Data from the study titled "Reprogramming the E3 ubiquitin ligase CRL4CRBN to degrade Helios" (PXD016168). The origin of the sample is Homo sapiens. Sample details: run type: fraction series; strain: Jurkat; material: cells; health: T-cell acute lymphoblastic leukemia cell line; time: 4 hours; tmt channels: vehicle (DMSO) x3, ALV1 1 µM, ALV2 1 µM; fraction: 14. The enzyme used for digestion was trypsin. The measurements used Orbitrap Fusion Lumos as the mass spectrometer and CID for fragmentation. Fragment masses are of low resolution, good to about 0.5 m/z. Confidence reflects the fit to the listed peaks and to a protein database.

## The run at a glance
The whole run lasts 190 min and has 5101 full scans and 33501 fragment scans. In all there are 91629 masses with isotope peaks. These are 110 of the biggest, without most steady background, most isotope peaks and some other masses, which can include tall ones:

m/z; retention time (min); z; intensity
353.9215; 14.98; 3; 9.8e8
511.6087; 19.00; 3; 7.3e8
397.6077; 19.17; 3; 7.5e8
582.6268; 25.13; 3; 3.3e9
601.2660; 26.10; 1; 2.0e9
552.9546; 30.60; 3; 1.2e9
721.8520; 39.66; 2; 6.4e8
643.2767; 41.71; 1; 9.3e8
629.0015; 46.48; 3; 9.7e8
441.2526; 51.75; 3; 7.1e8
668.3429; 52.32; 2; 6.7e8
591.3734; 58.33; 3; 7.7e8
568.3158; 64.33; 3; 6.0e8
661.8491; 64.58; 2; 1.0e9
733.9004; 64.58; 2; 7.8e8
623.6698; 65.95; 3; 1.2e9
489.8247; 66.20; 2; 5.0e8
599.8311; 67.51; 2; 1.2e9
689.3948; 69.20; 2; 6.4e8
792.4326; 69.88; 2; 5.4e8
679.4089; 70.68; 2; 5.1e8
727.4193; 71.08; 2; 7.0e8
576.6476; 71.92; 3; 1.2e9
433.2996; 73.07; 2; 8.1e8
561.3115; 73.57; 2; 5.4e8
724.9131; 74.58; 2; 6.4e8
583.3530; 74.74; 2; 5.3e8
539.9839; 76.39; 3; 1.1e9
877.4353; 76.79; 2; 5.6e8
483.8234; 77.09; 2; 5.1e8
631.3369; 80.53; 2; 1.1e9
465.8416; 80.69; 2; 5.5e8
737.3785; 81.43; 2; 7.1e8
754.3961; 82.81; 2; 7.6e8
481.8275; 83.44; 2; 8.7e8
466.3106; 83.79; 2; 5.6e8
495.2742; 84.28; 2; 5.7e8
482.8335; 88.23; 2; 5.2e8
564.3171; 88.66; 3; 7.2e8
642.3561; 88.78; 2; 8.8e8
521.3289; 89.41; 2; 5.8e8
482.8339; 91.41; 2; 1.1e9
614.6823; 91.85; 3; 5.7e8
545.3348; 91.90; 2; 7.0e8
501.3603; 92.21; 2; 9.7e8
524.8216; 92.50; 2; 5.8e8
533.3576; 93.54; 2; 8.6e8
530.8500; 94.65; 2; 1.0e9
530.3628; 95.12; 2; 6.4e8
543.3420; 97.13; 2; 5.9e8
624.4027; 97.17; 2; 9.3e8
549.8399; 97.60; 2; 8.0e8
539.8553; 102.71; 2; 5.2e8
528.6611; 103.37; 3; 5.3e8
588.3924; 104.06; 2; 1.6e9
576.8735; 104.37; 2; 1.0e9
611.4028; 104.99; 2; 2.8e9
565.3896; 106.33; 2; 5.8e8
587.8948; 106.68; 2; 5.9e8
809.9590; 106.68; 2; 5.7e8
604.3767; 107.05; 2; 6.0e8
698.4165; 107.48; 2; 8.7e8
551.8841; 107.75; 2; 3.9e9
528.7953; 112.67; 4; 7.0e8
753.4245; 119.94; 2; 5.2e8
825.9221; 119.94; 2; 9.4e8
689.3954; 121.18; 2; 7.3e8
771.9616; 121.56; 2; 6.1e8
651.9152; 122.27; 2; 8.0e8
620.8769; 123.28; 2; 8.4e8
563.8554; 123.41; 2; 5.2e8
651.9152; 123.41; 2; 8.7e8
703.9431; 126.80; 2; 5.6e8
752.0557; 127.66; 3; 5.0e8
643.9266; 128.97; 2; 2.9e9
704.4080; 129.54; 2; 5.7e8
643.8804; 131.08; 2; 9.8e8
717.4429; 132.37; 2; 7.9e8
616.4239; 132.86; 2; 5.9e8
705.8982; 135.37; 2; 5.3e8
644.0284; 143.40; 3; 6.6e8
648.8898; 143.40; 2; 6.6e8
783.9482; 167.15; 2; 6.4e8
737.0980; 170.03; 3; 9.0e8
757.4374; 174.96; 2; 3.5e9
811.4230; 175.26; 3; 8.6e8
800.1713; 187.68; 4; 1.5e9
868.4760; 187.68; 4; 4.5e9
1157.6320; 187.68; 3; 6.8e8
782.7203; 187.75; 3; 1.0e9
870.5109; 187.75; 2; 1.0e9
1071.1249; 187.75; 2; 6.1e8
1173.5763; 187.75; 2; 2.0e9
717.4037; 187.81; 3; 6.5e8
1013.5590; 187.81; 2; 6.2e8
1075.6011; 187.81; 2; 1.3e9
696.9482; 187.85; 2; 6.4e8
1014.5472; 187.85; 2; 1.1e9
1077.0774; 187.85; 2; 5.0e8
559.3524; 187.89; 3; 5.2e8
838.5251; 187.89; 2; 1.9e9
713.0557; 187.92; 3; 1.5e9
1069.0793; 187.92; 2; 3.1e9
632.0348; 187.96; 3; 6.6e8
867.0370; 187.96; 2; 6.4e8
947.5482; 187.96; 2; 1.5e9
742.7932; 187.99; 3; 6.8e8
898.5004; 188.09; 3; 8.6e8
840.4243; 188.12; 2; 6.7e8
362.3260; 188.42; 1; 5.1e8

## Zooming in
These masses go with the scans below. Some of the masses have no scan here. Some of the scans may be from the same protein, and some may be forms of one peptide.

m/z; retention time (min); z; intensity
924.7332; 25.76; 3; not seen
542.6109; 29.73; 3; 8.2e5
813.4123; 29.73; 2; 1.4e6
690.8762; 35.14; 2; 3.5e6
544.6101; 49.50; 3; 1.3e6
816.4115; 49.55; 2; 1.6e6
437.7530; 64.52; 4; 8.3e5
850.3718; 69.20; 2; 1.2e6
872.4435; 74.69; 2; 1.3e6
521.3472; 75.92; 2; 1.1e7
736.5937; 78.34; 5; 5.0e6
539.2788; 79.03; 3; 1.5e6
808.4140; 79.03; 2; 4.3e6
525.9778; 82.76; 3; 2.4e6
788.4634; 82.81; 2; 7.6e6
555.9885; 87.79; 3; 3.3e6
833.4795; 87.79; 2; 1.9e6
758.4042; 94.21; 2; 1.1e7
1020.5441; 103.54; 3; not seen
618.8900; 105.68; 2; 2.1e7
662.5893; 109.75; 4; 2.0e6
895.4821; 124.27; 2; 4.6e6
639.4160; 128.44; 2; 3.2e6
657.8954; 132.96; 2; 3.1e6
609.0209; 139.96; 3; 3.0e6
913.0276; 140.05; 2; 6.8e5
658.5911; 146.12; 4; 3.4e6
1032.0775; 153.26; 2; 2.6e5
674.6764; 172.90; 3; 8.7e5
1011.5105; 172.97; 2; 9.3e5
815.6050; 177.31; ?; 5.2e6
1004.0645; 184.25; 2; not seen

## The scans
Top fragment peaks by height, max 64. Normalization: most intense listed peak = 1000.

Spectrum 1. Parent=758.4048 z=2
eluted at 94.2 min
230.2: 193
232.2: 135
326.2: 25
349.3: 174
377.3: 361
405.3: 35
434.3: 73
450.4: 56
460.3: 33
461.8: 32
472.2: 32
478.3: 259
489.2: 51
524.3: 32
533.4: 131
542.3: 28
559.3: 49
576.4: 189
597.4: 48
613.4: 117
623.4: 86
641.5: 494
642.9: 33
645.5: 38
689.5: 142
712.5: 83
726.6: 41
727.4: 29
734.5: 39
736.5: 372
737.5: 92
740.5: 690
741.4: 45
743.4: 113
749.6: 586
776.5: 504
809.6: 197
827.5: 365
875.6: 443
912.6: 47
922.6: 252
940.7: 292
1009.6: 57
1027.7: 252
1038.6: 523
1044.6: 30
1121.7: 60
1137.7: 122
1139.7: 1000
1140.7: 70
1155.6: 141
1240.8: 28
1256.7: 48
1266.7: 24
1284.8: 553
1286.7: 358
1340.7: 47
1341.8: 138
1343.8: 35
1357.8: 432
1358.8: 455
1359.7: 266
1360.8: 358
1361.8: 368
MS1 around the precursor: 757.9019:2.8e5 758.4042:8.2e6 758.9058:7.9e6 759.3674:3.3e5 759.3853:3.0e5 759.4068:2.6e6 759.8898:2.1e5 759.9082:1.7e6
Annotated peaks: y2+ at 232.2; a1+ at 349.3; b1+ at 377.3; a2+ at 450.4; b2-H2O+ at 460.3; y4-NH3+ at 472.2; b2+ at 478.3; y4+ at 489.2; y5-NH3+ at 559.3; y5+ at 576.4; a3+ at 613.4; b3-H2O+ at 623.4; b3+ at 641.5; y6+ at 689.5; a4+ at 712.5; b4+ at 740.5; b4+ isotope at 741.4; parent-H2O++ at 749.6; y7+ at 776.5; b5-H2O+ at 809.6; b5+ at 827.5; y8+ at 875.6; a6+ at 912.6; b6-H2O+ at 922.6; b6+ at 940.7; b7-H2O+ at 1009.6; b7+ at 1027.7; y9+ at 1038.6; y10-H2O+ at 1121.7; b8-H2O+ at 1137.7; y10+ at 1139.7; y10+ isotope at 1140.7; b8+ at 1155.6; a9+ at 1256.7; b9-H2O+ at 1266.7; b9+ at 1284.8; b10+ at 1341.8
Hits:
1) [+229.1629]-FTYVSLSQEGR, firm
Source protein: Cytosolic acyl coenzyme A thioester hydrolase (ACOT7, O00154)

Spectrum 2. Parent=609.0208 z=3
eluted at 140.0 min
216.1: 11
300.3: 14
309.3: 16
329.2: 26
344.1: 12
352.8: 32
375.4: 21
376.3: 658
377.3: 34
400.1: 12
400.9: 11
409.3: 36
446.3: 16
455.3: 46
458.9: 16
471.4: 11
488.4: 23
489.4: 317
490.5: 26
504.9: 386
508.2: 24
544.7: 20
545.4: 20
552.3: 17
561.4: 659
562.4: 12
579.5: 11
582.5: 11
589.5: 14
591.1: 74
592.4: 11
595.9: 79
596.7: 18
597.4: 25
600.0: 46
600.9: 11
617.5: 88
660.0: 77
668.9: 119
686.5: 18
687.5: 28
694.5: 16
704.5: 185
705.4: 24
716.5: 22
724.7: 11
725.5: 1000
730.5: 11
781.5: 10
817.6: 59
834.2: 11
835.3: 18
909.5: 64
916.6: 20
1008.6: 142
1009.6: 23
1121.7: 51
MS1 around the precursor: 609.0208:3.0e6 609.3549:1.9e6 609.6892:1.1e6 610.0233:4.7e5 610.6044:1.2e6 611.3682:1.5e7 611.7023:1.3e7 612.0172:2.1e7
Annotated peaks: y4++ at 352.8; y1+ at 376.3; y1+ isotope at 377.3; y5++ at 409.3; b6++ at 455.3; y2+ at 489.4; y2+ isotope at 490.5; b7++ at 504.9; b2+ at 508.2; b8++ at 561.4; b9-H2O++ at 595.9; y3+ at 617.5; b10++ at 668.9; y4-NH3+ at 687.5; y4+ at 704.5; y4+ isotope at 705.4; b11-H2O++ at 716.5; b11++ at 725.5; y5+ at 817.6; b6+ at 909.5; b7+ at 1008.6; b7+ isotope at 1009.6; b8+ at 1121.7
Hits:
1) [+229.1629]-YDVSSQVISQLK[+229.1629], firm
Source protein: Phosphatidylinositol 4,5-bisphosphate 3-kinase catalytic subunit gamma isoform (PIK3CG, P48736)

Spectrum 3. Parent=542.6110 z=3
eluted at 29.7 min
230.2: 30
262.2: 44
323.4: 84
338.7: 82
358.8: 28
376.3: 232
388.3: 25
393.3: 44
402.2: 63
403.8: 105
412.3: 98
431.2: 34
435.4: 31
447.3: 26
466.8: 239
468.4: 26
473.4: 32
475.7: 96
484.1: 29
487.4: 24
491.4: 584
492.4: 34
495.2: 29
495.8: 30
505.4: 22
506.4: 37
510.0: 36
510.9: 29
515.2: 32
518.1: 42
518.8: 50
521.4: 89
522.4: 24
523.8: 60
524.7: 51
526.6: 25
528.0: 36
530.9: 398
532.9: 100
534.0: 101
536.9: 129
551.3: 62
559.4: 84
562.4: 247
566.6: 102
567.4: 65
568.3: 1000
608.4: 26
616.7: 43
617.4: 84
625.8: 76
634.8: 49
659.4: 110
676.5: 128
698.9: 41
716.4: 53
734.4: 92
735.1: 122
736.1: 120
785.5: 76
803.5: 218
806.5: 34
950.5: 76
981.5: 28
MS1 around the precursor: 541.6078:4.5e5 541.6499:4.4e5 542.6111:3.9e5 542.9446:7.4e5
Annotated peaks: y4++ at 338.7; b5++ at 358.8; y1+ at 376.3; a2+ at 388.3; b6++ at 402.2; y5++ at 412.3; b7-H2O++ at 466.8; y2-H2O+ at 473.4; y2+ at 491.4; y2+ isotope at 492.4; b8++ at 532.9; parent-H2O+++ at 536.9; b9-H2O++ at 559.4; y3+ at 562.4; b9++ at 568.3; b10++ at 625.8; b4+ at 659.4; y4+ at 676.5; b5+ at 716.4; b6-H2O+ at 785.5; b6+ at 803.5; b7+ at 950.5
Hits:
1) [+229.1629]-GEDQGSFNADK[+229.1629], firm
Source protein: Phosphatidylinositol 4,5-bisphosphate 3-kinase catalytic subunit gamma isoform (PIK3CG, P48736)

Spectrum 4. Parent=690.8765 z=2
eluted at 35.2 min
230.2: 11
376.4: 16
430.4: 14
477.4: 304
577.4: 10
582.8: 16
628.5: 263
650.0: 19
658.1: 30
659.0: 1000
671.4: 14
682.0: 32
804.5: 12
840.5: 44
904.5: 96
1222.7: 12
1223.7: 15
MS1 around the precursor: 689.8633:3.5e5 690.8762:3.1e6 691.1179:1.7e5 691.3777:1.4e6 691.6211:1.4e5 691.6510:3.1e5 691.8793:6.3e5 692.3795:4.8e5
Annotated peaks: y1+ at 376.4; b2+ at 430.4; b3+ at 577.4; parent-H2O++ at 682.0
Hits:
1) [+229.1629]-EAM[+15.9949]EELGK[+229.1629], speculative
Source protein: Delphilin (GRID2IP, A4D2P6), if the peptide is right

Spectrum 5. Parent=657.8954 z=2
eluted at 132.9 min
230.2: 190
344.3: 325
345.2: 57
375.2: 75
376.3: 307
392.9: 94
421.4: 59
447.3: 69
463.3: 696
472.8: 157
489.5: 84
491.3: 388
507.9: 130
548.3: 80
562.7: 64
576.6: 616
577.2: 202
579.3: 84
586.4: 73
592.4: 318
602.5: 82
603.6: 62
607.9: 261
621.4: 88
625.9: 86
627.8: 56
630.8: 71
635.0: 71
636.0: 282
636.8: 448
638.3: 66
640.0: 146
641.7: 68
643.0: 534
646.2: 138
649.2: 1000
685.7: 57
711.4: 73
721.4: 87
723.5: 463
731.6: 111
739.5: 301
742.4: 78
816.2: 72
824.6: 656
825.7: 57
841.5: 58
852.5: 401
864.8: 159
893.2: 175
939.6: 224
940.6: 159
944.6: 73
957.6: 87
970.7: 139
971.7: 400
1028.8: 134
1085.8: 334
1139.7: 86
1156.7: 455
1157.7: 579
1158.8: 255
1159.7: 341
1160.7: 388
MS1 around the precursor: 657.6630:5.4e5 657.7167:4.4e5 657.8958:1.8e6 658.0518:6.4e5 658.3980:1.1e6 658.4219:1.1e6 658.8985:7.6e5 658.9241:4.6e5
Annotated peaks: b1+ at 344.3; y1+ at 376.3; y2+ or a2+ at 463.3; b2+ at 491.3; y3+ at 576.6; b3+ at 592.4; parent-H2O++ at 649.2; a4+ at 711.4; b4-H2O+ at 721.4; y4+ at 723.5; b4+ at 739.5; y5+ at 824.6; y5+ isotope at 825.7; b5+ at 852.5; b6+ at 939.6; b6+ isotope at 940.6; y6+ at 971.7
Hits:
1) [+229.1629]-NFTFLSK[+229.1629], firm
Source protein: Chromodomain-helicase-DNA-binding protein 7 (CHD7, Q9P2D1)

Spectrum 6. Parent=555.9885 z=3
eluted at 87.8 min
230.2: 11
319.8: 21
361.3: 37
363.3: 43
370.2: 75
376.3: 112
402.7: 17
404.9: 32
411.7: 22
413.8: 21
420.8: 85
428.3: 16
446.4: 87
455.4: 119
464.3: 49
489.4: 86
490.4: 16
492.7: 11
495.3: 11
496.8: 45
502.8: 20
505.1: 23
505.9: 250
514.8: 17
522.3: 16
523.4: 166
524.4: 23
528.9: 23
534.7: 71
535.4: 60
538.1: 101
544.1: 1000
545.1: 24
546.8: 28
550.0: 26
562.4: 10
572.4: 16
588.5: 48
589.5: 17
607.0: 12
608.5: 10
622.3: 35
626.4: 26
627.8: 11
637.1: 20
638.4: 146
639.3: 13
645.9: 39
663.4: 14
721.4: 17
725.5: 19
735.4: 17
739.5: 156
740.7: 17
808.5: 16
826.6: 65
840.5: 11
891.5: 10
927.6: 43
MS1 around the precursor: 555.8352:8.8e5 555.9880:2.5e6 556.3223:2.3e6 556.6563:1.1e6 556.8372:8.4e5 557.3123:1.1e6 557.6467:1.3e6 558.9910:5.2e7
Annotated peaks: y3++ at 319.8; y1+ at 376.3; b6-H2O++ at 404.9; y5-H2O++ at 411.7; b6++ at 413.8; y5++ at 420.8; b7-H2O++ or y6-H2O++ at 455.4; b8-H2O++ at 505.9; y2+ at 523.4; y2+ isotope at 524.4; b4+ at 626.4; y3+ at 638.4; y3+ isotope at 639.3; b10++ at 645.9; b5+ or y4+ at 739.5; b6+ at 826.6; y5+ at 840.5
Hits:
1) [+229.1629]-VVPTLSTTDM[+15.9949]K[+229.1629], firm
Source protein: Nuclear factor related to kappa-B-binding protein (NFRKB, Q6P4R8)

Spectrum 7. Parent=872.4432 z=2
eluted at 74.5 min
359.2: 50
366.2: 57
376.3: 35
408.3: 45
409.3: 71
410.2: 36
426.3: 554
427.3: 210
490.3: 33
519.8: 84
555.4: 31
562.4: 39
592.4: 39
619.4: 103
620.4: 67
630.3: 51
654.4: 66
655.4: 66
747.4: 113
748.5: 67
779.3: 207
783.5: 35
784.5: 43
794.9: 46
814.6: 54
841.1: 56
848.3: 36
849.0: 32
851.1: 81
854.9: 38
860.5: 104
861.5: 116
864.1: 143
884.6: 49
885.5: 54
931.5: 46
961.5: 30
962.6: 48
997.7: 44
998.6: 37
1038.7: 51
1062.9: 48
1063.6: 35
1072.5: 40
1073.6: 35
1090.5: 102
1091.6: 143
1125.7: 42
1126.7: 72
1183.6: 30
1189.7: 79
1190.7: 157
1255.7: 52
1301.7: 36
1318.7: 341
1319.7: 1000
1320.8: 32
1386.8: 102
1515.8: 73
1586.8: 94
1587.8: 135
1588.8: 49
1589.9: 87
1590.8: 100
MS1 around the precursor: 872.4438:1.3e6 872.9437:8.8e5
Annotated peaks: b1+ at 359.2; y4-H2O+ at 408.3; y4-NH3+ at 409.3; y4+ at 426.3; y4+ isotope at 427.3; b2+ at 490.3; y5+ at 555.4; b3+ at 619.4; y6+ at 654.4; b4+ at 747.4; b4+ isotope at 748.5; y7+ at 783.5; b5+ at 860.5; y8+ at 884.6; b6+ at 961.5; y9+ at 997.7; b7-H2O+ at 1072.5; b7+ at 1090.5; y10+ at 1125.7; b8+ at 1189.7; b9-NH3+ at 1301.7; b9+ at 1318.7
Hits:
1) [+229.1629]-EMEQITEVEPPGR, firm
Source protein: a variant or close relative of Bromodomain-containing protein 7 (BRD7, Q9NPI1)

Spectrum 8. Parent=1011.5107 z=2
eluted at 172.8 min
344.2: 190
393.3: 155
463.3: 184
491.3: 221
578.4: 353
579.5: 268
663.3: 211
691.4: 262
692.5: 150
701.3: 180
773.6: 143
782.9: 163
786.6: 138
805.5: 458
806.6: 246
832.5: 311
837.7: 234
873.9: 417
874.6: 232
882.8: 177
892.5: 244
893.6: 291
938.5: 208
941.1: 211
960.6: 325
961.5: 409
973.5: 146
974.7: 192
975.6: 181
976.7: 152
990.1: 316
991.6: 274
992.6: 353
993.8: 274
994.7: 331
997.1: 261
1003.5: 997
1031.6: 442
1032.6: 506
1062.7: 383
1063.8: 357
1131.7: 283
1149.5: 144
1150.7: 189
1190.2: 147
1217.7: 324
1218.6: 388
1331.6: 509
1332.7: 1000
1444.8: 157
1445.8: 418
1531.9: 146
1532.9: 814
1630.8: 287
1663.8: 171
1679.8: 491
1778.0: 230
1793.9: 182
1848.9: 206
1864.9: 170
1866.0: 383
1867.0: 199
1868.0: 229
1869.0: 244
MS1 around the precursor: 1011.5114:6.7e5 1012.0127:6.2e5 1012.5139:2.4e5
Annotated peaks: b1+ at 344.2; y3+ at 393.3; a2+ at 463.3; b2+ at 491.3; b3+ at 578.4; b4+ at 691.4; b4+ isotope at 692.5; b5+ at 805.5; b5+ isotope at 806.6; b6+ at 892.5; y8+ at 960.6; b7-H2O+ at 973.5; b7-NH3+ at 974.7; b7+ at 991.6; parent-NH3++ at 1003.5; y9+ at 1031.6; b8+ at 1062.7; b9-H2O+ at 1131.7; b9+ at 1149.5; y11+ at 1217.7; y12+ at 1331.6; y13+ at 1444.8; y14+ at 1531.9
Hits:
1) [+229.1629]-NFSINSVASTYSEFAR, firm
Source protein: Isoform 2 of Protein regulator of cytokinesis 1 (PRC1, O43663-2)

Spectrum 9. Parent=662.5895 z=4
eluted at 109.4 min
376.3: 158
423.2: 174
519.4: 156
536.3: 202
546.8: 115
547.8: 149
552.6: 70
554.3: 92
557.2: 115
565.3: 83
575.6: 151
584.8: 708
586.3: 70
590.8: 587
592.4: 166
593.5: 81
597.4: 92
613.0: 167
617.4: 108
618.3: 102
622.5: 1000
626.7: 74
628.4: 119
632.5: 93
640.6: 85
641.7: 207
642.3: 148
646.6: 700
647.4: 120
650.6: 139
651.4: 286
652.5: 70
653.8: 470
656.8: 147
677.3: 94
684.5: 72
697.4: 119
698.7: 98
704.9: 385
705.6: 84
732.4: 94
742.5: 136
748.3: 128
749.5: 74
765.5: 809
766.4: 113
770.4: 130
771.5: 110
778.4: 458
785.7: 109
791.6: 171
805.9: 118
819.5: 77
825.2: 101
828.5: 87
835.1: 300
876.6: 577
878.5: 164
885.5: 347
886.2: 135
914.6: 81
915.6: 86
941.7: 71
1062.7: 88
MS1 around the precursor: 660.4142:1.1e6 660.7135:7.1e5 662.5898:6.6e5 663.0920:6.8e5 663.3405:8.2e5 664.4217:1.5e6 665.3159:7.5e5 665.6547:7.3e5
Annotated peaks: y3+ or b5++ at 423.2; y4+ at 536.3; y9++ at 546.8; b14+++ at 590.8; b3+ at 592.4; b3+ isotope at 593.5; y5+ at 651.4; y5+ isotope at 652.5; b17+++ at 704.9; y6+ at 765.5; y6+ isotope at 766.4; b12++ at 778.4; b13++ at 835.1; b14-H2O++ at 876.6; y7+ at 878.5; b14++ at 885.5; b6+ at 941.7
Hits:
1) [+229.1629]-HQPDHPDLLTGDLTLNDIM[+15.9949]TR, firm
Source protein: Nuclear factor related to kappa-B-binding protein (NFRKB, Q6P4R8)

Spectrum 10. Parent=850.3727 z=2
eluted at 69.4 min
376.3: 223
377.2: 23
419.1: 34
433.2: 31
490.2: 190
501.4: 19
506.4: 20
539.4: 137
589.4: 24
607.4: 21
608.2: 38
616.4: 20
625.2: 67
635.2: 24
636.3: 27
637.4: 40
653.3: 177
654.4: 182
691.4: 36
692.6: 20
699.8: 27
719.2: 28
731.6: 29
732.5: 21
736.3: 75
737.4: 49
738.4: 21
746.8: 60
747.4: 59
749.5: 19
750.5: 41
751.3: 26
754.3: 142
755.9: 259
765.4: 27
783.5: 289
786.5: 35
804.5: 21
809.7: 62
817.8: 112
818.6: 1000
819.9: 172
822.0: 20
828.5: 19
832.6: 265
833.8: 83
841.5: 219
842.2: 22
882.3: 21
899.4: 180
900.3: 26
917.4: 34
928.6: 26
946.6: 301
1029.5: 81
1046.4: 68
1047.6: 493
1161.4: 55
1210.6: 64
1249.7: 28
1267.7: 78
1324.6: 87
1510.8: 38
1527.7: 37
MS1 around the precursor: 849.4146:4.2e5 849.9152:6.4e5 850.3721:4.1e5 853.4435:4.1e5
Annotated peaks: y1+ at 376.3; y1+ isotope at 377.2; b3+ at 433.2; b4+ at 490.2; y2+ at 539.4; b5-H2O+ at 635.2; b5-NH3+ at 636.3; y3-NH3+ at 637.4; b5+ at 653.3; y3+ at 654.4; y9++ at 691.4; b6-H2O+ at 736.3; b6+ at 754.3; y10++ at 755.9; y4-H2O+ at 765.4; y4+ at 783.5; parent-H2O++ at 841.5; b7-H2O+ at 899.4; b7+ at 917.4; y5-H2O+ at 928.6; y5+ at 946.6; y6-H2O+ at 1029.5; b8+ at 1046.4; y6+ at 1047.6; b9+ at 1161.4; y7+ at 1210.6; y8-H2O+ at 1249.7; y8+ at 1267.7; b10+ at 1324.6; y10+ at 1510.8
Hits:
1) [+42.0106]-M[+15.9949]ENGYTYEDYK[+229.1629], firm
Source protein: Purine nucleoside phosphorylase (PNP, P00491)

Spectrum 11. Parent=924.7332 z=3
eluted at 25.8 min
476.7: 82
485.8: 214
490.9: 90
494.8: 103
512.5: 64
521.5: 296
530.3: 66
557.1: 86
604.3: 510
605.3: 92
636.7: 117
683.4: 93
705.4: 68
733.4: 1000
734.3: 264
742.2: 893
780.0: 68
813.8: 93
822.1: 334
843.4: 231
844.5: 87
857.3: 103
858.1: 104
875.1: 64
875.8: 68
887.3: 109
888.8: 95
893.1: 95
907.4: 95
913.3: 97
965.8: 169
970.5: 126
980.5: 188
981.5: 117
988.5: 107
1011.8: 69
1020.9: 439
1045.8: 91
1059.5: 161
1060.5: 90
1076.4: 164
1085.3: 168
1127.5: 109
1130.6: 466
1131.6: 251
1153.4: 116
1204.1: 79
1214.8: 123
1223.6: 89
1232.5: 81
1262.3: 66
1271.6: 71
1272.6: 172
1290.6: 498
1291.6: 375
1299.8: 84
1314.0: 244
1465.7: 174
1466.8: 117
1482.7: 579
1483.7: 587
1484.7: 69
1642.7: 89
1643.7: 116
Annotated peaks: none
Hits: unidentified

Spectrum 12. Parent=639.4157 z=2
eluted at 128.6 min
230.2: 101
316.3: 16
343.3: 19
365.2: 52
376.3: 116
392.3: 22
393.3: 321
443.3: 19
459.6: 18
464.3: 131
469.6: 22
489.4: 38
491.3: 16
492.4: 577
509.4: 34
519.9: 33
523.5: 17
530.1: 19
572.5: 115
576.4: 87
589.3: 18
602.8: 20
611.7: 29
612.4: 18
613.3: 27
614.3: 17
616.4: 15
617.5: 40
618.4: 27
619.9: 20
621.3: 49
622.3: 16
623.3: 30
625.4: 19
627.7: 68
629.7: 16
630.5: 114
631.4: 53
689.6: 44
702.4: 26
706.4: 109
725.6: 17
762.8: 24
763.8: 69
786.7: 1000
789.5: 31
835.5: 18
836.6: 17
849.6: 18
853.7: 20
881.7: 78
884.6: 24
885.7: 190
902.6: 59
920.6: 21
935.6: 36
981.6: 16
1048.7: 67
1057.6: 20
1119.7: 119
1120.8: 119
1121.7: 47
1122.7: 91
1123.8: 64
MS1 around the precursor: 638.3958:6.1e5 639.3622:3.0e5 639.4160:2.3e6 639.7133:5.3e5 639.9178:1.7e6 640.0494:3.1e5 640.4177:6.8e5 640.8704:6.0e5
Annotated peaks: a1+ at 365.2; y1+ at 376.3; b1+ at 393.3; a2+ at 464.3; y2+ at 489.4; b2+ at 492.4; y3+ at 576.4; parent-H2O++ at 630.5; y4+ at 689.6; b4+ at 702.4; y5+ at 786.7; b5+ at 789.5; b6-H2O+ at 884.6; y6+ at 885.7; b6+ at 902.6
Hits:
1) [+229.1629]-YVPLSLK[+229.1629], firm
Source protein: Cytosolic acyl coenzyme A thioester hydrolase (ACOT7, O00154)

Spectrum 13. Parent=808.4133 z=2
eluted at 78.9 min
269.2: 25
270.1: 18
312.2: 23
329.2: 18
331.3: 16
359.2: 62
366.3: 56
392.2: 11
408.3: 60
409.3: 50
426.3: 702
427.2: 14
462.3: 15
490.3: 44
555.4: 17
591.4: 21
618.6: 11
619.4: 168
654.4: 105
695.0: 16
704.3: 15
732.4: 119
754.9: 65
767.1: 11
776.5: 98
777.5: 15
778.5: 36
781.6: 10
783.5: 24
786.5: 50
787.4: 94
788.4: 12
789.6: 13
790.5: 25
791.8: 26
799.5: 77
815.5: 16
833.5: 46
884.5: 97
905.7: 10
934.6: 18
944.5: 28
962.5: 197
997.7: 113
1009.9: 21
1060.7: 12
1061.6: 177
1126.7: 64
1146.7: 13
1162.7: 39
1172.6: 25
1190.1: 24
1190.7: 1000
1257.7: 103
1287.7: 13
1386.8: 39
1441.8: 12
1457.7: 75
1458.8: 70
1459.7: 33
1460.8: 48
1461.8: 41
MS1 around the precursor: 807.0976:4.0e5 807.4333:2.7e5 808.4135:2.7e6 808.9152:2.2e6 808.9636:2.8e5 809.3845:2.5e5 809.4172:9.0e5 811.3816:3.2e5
Annotated peaks: y3-NH3+ at 312.2; a1+ at 331.3; b1+ at 359.2; y4-H2O+ at 408.3; y4+ at 426.3; y4+ isotope at 427.2; a2+ at 462.3; b2+ at 490.3; y5+ at 555.4; a3+ at 591.4; b3+ at 619.4; y6+ at 654.4; b4+ at 732.4; y7+ at 783.5; parent-H2O++ at 799.5; b5-H2O+ at 815.5; b5+ at 833.5; y8+ at 884.5; b6-H2O+ at 944.5; b6+ at 962.5; y9+ at 997.7; b7+ at 1061.6; y10+ at 1126.7; a8+ at 1162.7; b8-H2O+ at 1172.6; b8+ at 1190.7; y11+ at 1257.7; b9+ at 1287.7
Hits:
1) [+229.1629]-EMEITEVEPPGR, firm
Source protein: Bromodomain-containing protein 7 (BRD7, Q9NPI1)

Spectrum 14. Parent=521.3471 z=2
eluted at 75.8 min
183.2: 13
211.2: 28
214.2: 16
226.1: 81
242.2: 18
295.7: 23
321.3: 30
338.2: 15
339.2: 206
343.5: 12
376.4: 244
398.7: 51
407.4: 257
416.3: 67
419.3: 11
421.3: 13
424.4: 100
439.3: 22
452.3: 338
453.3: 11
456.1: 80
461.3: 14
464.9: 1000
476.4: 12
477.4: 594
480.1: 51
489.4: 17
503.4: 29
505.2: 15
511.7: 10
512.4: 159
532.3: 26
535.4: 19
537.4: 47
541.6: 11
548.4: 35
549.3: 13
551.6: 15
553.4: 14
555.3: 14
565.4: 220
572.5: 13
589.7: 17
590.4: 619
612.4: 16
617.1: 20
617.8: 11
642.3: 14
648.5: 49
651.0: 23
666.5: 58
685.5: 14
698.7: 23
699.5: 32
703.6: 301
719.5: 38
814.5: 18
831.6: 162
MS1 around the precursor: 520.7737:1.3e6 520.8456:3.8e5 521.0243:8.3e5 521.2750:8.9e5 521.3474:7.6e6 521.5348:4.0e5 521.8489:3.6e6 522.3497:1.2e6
Annotated peaks: b2+ at 211.2; b3-H2O+ at 321.3; b3+ at 339.2; y1+ at 376.4; y5-H2O++ at 407.4; y5++ at 416.3; a4+ at 424.4; b4+ at 452.3; b4+ isotope at 453.3; y6-H2O++ at 456.1; y6++ at 464.9; y2+ at 477.4; parent-H2O++ at 512.4; a5+ at 537.4; b5-NH3+ at 548.4; b5-NH3+ isotope at 549.3; b5+ at 565.4; y3+ at 590.4; b6-H2O+ at 648.5; b6+ at 666.5; y4+ at 703.6; y5+ at 831.6
Hits:
1) IPQILTK[+229.1629], firm
Source protein: Damage-control phosphatase ARMT1 (ARMT1, Q9H993)

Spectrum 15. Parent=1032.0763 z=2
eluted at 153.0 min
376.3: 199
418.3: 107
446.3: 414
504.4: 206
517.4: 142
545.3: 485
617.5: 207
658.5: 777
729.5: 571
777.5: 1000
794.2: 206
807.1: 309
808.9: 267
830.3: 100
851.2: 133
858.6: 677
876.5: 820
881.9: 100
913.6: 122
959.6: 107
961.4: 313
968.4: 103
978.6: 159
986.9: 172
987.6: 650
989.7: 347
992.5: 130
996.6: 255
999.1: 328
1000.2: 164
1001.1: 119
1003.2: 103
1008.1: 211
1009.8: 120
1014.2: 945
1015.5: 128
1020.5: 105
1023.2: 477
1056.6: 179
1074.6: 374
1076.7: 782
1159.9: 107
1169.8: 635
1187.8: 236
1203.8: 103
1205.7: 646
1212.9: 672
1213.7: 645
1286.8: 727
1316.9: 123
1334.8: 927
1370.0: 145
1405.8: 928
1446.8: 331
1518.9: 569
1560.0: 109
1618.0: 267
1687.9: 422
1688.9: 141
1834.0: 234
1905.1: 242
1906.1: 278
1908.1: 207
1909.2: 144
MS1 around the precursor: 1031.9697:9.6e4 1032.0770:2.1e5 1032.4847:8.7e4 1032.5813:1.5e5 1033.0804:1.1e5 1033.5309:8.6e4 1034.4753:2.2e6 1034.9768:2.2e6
Annotated peaks: y1+ at 376.3; a2+ at 418.3; b2+ at 446.3; y2+ at 504.4; a3+ at 517.4; b3+ at 545.3; y3+ at 617.5; b4+ at 658.5; b5+ at 729.5; y4+ at 777.5; b6+ at 858.6; y5+ at 876.5; a7+ at 959.6; b7+ at 987.6; y6+ at 989.7; parent-H2O++ at 1023.2; b8-H2O+ at 1056.6; b8+ at 1074.6; y7+ at 1076.7; b9+ or y8-H2O+ at 1187.8; y8+ at 1205.7; b10+ at 1286.8; y9+ at 1334.8; y10+ at 1405.8; b11+ at 1446.8; y11+ at 1518.9; b12+ at 1560.0; y12+ at 1618.0; b13+ at 1687.9; b13+ isotope at 1688.9
Hits:
1) [+229.1629]-SEVLAEESIVC[+57.0215]LQK[+229.1629], firm
Source protein: Isoform 2 of Protein regulator of cytokinesis 1 (PRC1, O43663-2) (or a close relative)

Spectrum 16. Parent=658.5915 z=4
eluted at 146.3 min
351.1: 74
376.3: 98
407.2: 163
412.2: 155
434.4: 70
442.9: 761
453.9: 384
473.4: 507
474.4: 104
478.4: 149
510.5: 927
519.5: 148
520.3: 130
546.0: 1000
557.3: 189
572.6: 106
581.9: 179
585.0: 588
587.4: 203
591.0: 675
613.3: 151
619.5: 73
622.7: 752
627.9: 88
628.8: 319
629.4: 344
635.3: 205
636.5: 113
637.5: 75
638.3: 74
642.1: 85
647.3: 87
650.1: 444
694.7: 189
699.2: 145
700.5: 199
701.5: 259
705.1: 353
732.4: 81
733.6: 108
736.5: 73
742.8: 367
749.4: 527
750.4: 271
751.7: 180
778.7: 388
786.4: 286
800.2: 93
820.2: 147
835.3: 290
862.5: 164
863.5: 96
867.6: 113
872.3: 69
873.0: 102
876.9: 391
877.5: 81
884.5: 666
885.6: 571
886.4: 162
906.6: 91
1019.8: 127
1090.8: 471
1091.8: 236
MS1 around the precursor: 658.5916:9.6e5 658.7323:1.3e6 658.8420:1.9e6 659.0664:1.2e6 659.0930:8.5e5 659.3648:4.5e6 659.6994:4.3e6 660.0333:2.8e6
Against scan 9, the neutral mass is about 15.99 Da lighter. Recurring here: scan 9's b12++, b13++ and b14+++. Shifted by that mass: that scan's y5+ to 635.3, y6+ to 749.4, y7+ to 862.5.
Annotated peaks: y3+ at 407.2; b13+++ at 557.3; b14+++ at 591.0; y5+ at 635.3; y5+ isotope at 636.5; b9++ at 642.1; y6+ at 749.4; y6+ isotope at 750.4; b12++ at 778.7; b13++ at 835.3; y7+ at 862.5; y7+ isotope at 863.5
Hits:
1) [+229.1629]-HQPDHPDLLTGDLTLNDIMTR, firm
Source protein: Nuclear factor related to kappa-B-binding protein (NFRKB, Q6P4R8)

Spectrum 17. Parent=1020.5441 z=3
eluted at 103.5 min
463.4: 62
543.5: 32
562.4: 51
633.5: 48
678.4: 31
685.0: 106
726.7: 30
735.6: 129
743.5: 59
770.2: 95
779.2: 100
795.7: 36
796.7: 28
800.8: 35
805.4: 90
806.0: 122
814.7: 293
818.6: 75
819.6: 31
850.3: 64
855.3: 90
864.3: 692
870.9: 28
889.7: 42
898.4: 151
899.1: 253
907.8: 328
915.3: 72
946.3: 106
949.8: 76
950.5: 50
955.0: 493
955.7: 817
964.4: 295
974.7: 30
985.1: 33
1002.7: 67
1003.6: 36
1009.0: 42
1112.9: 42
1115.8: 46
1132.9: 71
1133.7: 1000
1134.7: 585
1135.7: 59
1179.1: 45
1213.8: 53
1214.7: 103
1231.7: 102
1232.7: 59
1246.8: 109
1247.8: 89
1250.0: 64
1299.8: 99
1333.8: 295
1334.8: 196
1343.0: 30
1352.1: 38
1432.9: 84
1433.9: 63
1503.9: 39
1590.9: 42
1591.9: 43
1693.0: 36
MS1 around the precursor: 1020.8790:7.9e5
Annotated peaks: y2+ at 463.4; y3+ at 562.4; y4+ at 633.5; b13++ at 685.0; b14++ at 735.6; b6+ at 743.5; b15-H2O++ at 770.2; b15++ at 779.2; b16-H2O++ at 805.4; b16++ at 814.7; y6+ at 818.6; y6+ isotope at 819.6; b17-H2O++ at 855.3; b17++ at 864.3; b18-H2O++ at 898.4; b18++ at 907.8; y16++ at 915.3; y7+ at 949.8; b19-H2O++ at 955.0; b19++ or y17++ at 964.4; b9+ at 974.7; y9+ at 1133.7; y9+ isotope at 1134.7; b12-H2O+ at 1213.8; b12+ at 1231.7; b12+ isotope at 1232.7; y10+ at 1246.8; y10+ isotope at 1247.8; b25++ at 1250.0; y11+ at 1333.8; y11+ isotope at 1334.8; y27++ at 1352.1; y12+ at 1432.9; y12+ isotope at 1433.9; y13+ at 1503.9; y14+ at 1590.9; y14+ isotope at 1591.9
Hits:
1) [+229.1629]-QGASVASGSGTVHTSAVSLPSMNAAVSK[+229.1629], firm
Source protein: Nuclear factor related to kappa-B-binding protein (NFRKB, Q6P4R8)

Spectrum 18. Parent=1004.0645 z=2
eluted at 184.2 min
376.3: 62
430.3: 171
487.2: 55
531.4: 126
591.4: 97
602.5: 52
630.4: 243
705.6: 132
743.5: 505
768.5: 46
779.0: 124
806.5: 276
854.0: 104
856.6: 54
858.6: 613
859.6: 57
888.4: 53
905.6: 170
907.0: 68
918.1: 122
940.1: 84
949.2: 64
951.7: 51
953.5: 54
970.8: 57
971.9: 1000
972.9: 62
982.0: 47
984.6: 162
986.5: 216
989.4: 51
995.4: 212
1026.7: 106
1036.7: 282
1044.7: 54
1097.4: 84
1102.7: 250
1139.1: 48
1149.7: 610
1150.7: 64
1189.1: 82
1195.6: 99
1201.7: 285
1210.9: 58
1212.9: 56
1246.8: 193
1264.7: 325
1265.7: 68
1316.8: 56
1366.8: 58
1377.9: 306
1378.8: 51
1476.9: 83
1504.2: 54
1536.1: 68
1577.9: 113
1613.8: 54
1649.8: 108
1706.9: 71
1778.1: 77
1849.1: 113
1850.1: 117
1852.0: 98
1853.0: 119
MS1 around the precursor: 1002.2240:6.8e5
Annotated peaks: y1+ at 376.3; b2+ at 430.3; b3+ at 531.4; y3+ at 591.4; a4+ at 602.5; b4+ at 630.4; y4+ at 705.6; b5+ at 743.5; y5+ at 806.5; y13++ at 854.0; b6+ at 858.6; b6+ isotope at 859.6; y6+ at 905.6; b7-H2O+ at 953.5; parent-H2O++ at 995.4; y7+ at 1036.7; b8+ at 1102.7; y8+ at 1149.7; y8+ isotope at 1150.7; b9+ at 1201.7; y9+ at 1264.7; y9+ isotope at 1265.7; y10+ at 1377.9; y10+ isotope at 1378.8; y11+ at 1476.9; y12+ at 1577.9; b13-H2O+ at 1613.8; y13+ at 1706.9
Hits:
1) [+229.1629]-AETVLDLMVTNSQK[+229.1629], firm
Source protein: Ankyrin repeat and SOCS box protein 6 (ASB6, Q9NWX5)

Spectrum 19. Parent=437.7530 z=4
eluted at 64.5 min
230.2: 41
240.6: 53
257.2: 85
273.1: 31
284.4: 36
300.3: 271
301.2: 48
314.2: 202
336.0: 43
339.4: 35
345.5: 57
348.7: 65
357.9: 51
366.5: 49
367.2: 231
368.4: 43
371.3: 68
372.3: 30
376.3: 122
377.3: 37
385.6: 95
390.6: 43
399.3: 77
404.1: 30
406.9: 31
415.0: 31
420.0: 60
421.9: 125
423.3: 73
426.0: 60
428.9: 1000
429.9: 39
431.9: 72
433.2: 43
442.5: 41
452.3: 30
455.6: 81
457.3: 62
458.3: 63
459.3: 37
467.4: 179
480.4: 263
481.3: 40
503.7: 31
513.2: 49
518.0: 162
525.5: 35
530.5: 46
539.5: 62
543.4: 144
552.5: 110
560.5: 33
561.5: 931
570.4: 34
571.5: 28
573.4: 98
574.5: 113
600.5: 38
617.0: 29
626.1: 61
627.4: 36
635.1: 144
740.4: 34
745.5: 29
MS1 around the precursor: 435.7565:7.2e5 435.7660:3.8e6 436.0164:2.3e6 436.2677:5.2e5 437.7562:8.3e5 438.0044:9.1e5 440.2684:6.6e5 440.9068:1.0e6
Annotated peaks: y2++ at 257.2; b3++ at 314.2; b1+ at 367.2; b1+ isotope at 368.4; y1+ at 376.3; y1+ isotope at 377.3; y5++ at 385.6; y6++ at 467.4; b2+ at 480.4; b2+ isotope at 481.3; y7++ at 518.0; y8-H2O++ at 552.5; y8++ at 561.5; y3+ at 600.5; b3+ at 627.4; y9++ at 635.1
Hits:
1) [+229.1629]-HLFSTYVASHK[+229.1629], firm
Source protein: Golgi resident protein GCP60 (ACBD3, Q9H3P7)

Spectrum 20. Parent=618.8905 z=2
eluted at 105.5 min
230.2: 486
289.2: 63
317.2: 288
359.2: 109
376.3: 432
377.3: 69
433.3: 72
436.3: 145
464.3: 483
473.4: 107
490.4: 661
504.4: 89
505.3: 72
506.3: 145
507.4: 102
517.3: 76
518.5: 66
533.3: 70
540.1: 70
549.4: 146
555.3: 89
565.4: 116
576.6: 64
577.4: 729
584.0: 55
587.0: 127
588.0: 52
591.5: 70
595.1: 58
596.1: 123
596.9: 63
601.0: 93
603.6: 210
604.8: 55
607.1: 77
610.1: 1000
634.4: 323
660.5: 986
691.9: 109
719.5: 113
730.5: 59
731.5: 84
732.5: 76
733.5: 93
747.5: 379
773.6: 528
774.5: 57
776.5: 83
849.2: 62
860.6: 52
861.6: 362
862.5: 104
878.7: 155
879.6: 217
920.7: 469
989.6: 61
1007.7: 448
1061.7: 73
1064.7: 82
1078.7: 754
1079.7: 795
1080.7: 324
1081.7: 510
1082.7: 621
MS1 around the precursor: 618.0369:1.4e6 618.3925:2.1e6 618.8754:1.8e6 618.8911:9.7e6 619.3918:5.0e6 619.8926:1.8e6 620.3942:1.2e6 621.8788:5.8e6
Annotated peaks: a1+ at 289.2; b1+ at 317.2; y1+ at 376.3; y1+ isotope at 377.3; a2+ at 436.3; b2+ at 464.3; y2-NH3+ at 473.4; y2+ at 490.4; a3+ at 549.4; b3+ at 577.4; y3+ at 603.6; parent-H2O++ at 610.1; b4+ at 634.4; y4+ at 660.5; a5+ at 719.5; b5-NH3+ at 730.5; b5+ at 747.5; y5+ at 773.6; y5+ isotope at 774.5; b6+ at 861.6; b6+ isotope at 862.5; y6+ at 920.7
Hits:
1) [+229.1629]-SFLGINK[+229.1629], firm
Source protein: Phosphatidylinositol 4,5-bisphosphate 3-kinase catalytic subunit gamma isoform (PIK3CG, P48736)

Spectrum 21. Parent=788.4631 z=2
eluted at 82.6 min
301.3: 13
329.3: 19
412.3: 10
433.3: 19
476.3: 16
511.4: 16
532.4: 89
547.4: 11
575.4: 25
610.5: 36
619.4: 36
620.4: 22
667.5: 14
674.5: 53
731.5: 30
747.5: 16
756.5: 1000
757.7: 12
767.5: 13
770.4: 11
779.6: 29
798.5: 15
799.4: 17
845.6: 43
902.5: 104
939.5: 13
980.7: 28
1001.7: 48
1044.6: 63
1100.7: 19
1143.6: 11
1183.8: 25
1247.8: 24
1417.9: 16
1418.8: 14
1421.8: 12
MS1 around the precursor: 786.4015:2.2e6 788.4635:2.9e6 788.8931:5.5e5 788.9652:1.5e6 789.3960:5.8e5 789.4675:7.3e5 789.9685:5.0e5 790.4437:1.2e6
Annotated peaks: a1+ at 301.3; b1+ at 329.3; b2+ at 476.3; y3+ at 532.4; a3+ at 547.4; b3+ at 575.4; b4+ at 674.5; parent-H2O++ at 779.6; y6+ at 845.6; y7+ at 902.5; y8+ at 1001.7; b8+ at 1044.6; b9+ at 1143.6; y10+ at 1247.8
Hits:
1) [+229.1629]-VM[+15.9949]VVGPTDVGK[+229.1629], firm
Source protein: Polyribonucleotide 5'-hydroxyl-kinase Clp1 (CLP1, Q92989)

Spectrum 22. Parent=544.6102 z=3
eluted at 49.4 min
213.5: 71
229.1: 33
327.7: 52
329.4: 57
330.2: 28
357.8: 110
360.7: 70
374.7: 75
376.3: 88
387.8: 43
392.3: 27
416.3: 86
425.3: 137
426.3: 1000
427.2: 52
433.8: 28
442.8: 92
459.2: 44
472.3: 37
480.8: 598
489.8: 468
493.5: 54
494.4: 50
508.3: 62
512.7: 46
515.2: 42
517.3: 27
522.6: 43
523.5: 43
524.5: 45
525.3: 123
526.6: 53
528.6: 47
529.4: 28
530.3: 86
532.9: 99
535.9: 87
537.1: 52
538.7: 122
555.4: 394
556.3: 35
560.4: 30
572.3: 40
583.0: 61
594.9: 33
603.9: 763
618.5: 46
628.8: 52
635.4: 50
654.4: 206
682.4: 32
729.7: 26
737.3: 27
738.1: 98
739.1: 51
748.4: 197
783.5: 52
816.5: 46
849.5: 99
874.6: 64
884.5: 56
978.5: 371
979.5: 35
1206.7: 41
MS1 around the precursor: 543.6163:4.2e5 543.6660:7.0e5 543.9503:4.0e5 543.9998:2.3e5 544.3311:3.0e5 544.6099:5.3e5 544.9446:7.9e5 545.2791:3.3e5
Relative to scan 13, the neutral mass is about 16.00 Da heavier. The peaks in common include scan 13's y4+, y5+, y6+, y7+ and y8+. Shifted by that mass: that scan's b3+ to 635.4, b4+ to 748.4, b5+ to 849.5, b6+ to 978.5, b8+ to 1206.7.
Annotated peaks: y6++ at 327.7; y7++ at 392.3; b5++ at 425.3; y4+ at 426.3; y4+ isotope at 427.2; y8++ at 442.8; b6-H2O++ at 480.8; b6++ at 489.8; b7-H2O++ at 530.3; parent-H2O+++ at 538.7; y5+ at 555.4; y5+ isotope at 556.3; b8-H2O++ at 594.9; b8++ at 603.9; b3+ at 635.4; y6+ at 654.4; b4+ at 748.4; y7+ at 783.5; b5+ at 849.5; y8+ at 884.5; b6+ at 978.5; b6+ isotope at 979.5; b8+ at 1206.7
Hits:
1) [+229.1629]-EM[+15.9949]EITEVEPPGR, firm
Source protein: Bromodomain-containing protein 7 (BRD7, Q9NPI1)

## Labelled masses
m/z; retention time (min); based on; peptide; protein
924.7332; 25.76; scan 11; not assigned; -
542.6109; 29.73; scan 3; [+229.1629]-GEDQGSFNADK[+229.1629]; PIK3CG
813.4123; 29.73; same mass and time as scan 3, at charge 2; [+229.1629]-GEDQGSFNADK[+229.1629]; PIK3CG
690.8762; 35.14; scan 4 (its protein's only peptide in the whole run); [+229.1629]-EAM[+15.9949]EELGK[+229.1629] (only a guess); GRID2IP, if the peptide is right (rests on one peptide)
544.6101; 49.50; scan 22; [+229.1629]-EM[+15.9949]EITEVEPPGR; BRD7
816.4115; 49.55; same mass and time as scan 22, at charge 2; [+229.1629]-EM[+15.9949]EITEVEPPGR; BRD7
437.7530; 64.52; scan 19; [+229.1629]-HLFSTYVASHK[+229.1629]; ACBD3
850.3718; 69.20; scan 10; [+42.0106]-M[+15.9949]ENGYTYEDYK[+229.1629]; PNP
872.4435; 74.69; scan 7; [+229.1629]-EMEQITEVEPPGR; a variant or close relative of BRD7
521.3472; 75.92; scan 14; IPQILTK[+229.1629]; ARMT1
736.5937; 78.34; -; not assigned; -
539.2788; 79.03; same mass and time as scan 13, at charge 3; [+229.1629]-EMEITEVEPPGR; BRD7
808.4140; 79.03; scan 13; [+229.1629]-EMEITEVEPPGR; BRD7
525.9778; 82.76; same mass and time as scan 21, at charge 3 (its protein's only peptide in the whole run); [+229.1629]-VM[+15.9949]VVGPTDVGK[+229.1629]; CLP1 (rests on one peptide)
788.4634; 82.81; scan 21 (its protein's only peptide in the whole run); [+229.1629]-VM[+15.9949]VVGPTDVGK[+229.1629]; CLP1 (rests on one peptide)
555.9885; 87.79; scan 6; [+229.1629]-VVPTLSTTDM[+15.9949]K[+229.1629]; NFRKB
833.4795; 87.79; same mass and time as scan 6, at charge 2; [+229.1629]-VVPTLSTTDM[+15.9949]K[+229.1629]; NFRKB
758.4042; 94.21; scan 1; [+229.1629]-FTYVSLSQEGR; ACOT7
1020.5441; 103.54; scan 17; [+229.1629]-QGASVASGSGTVHTSAVSLPSMNAAVSK[+229.1629]; NFRKB
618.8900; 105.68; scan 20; [+229.1629]-SFLGINK[+229.1629]; PIK3CG
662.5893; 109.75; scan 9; [+229.1629]-HQPDHPDLLTGDLTLNDIM[+15.9949]TR; NFRKB
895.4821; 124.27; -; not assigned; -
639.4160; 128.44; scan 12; [+229.1629]-YVPLSLK[+229.1629]; ACOT7
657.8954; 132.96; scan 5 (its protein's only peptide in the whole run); [+229.1629]-NFTFLSK[+229.1629]; CHD7 (rests on one peptide)
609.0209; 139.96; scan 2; [+229.1629]-YDVSSQVISQLK[+229.1629]; PIK3CG
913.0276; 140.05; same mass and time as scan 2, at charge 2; [+229.1629]-YDVSSQVISQLK[+229.1629]; PIK3CG
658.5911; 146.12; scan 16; [+229.1629]-HQPDHPDLLTGDLTLNDIMTR; NFRKB
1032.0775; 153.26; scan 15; [+229.1629]-SEVLAEESIVC[+57.0215]LQK[+229.1629]; PRC1 (or a close relative)
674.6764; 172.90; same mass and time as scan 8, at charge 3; [+229.1629]-NFSINSVASTYSEFAR; PRC1
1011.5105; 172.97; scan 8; [+229.1629]-NFSINSVASTYSEFAR; PRC1
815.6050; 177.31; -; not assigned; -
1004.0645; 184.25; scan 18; [+229.1629]-AETVLDLMVTNSQK[+229.1629]; ASB6

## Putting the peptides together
- Scans 1 and 12: 2 peptides of Cytosolic acyl coenzyme A thioester hydrolase (ACOT7, O00154). These scans cover residues 162-168 and 330-340 of its 380 residues.
- Scans 2, 3 and 20: 3 peptides of Phosphatidylinositol 4,5-bisphosphate 3-kinase catalytic subunit gamma isoform (PIK3CG, P48736). These scans cover residues 491-501, 757-768 and 974-980 of its 1102 residues.
- Scans 6, 9, 16 and 17: 3 peptides of Nuclear factor related to kappa-B-binding protein (NFRKB, Q6P4R8). These scans cover residues 235-245, 270-290 and 1113-1140 of its 1299 residues.
- Scans 7, 13 and 22: 2 peptides of Bromodomain-containing protein 7 (BRD7, Q9NPI1) or of its close relatives.
- Scans 8 and 15: 2 peptides of Isoform 2 of Protein regulator of cytokinesis 1 (PRC1, O43663-2). These scans cover residues 4-17 and 539-554 of its 576 residues. 1 of the peptides could also come from a close relative.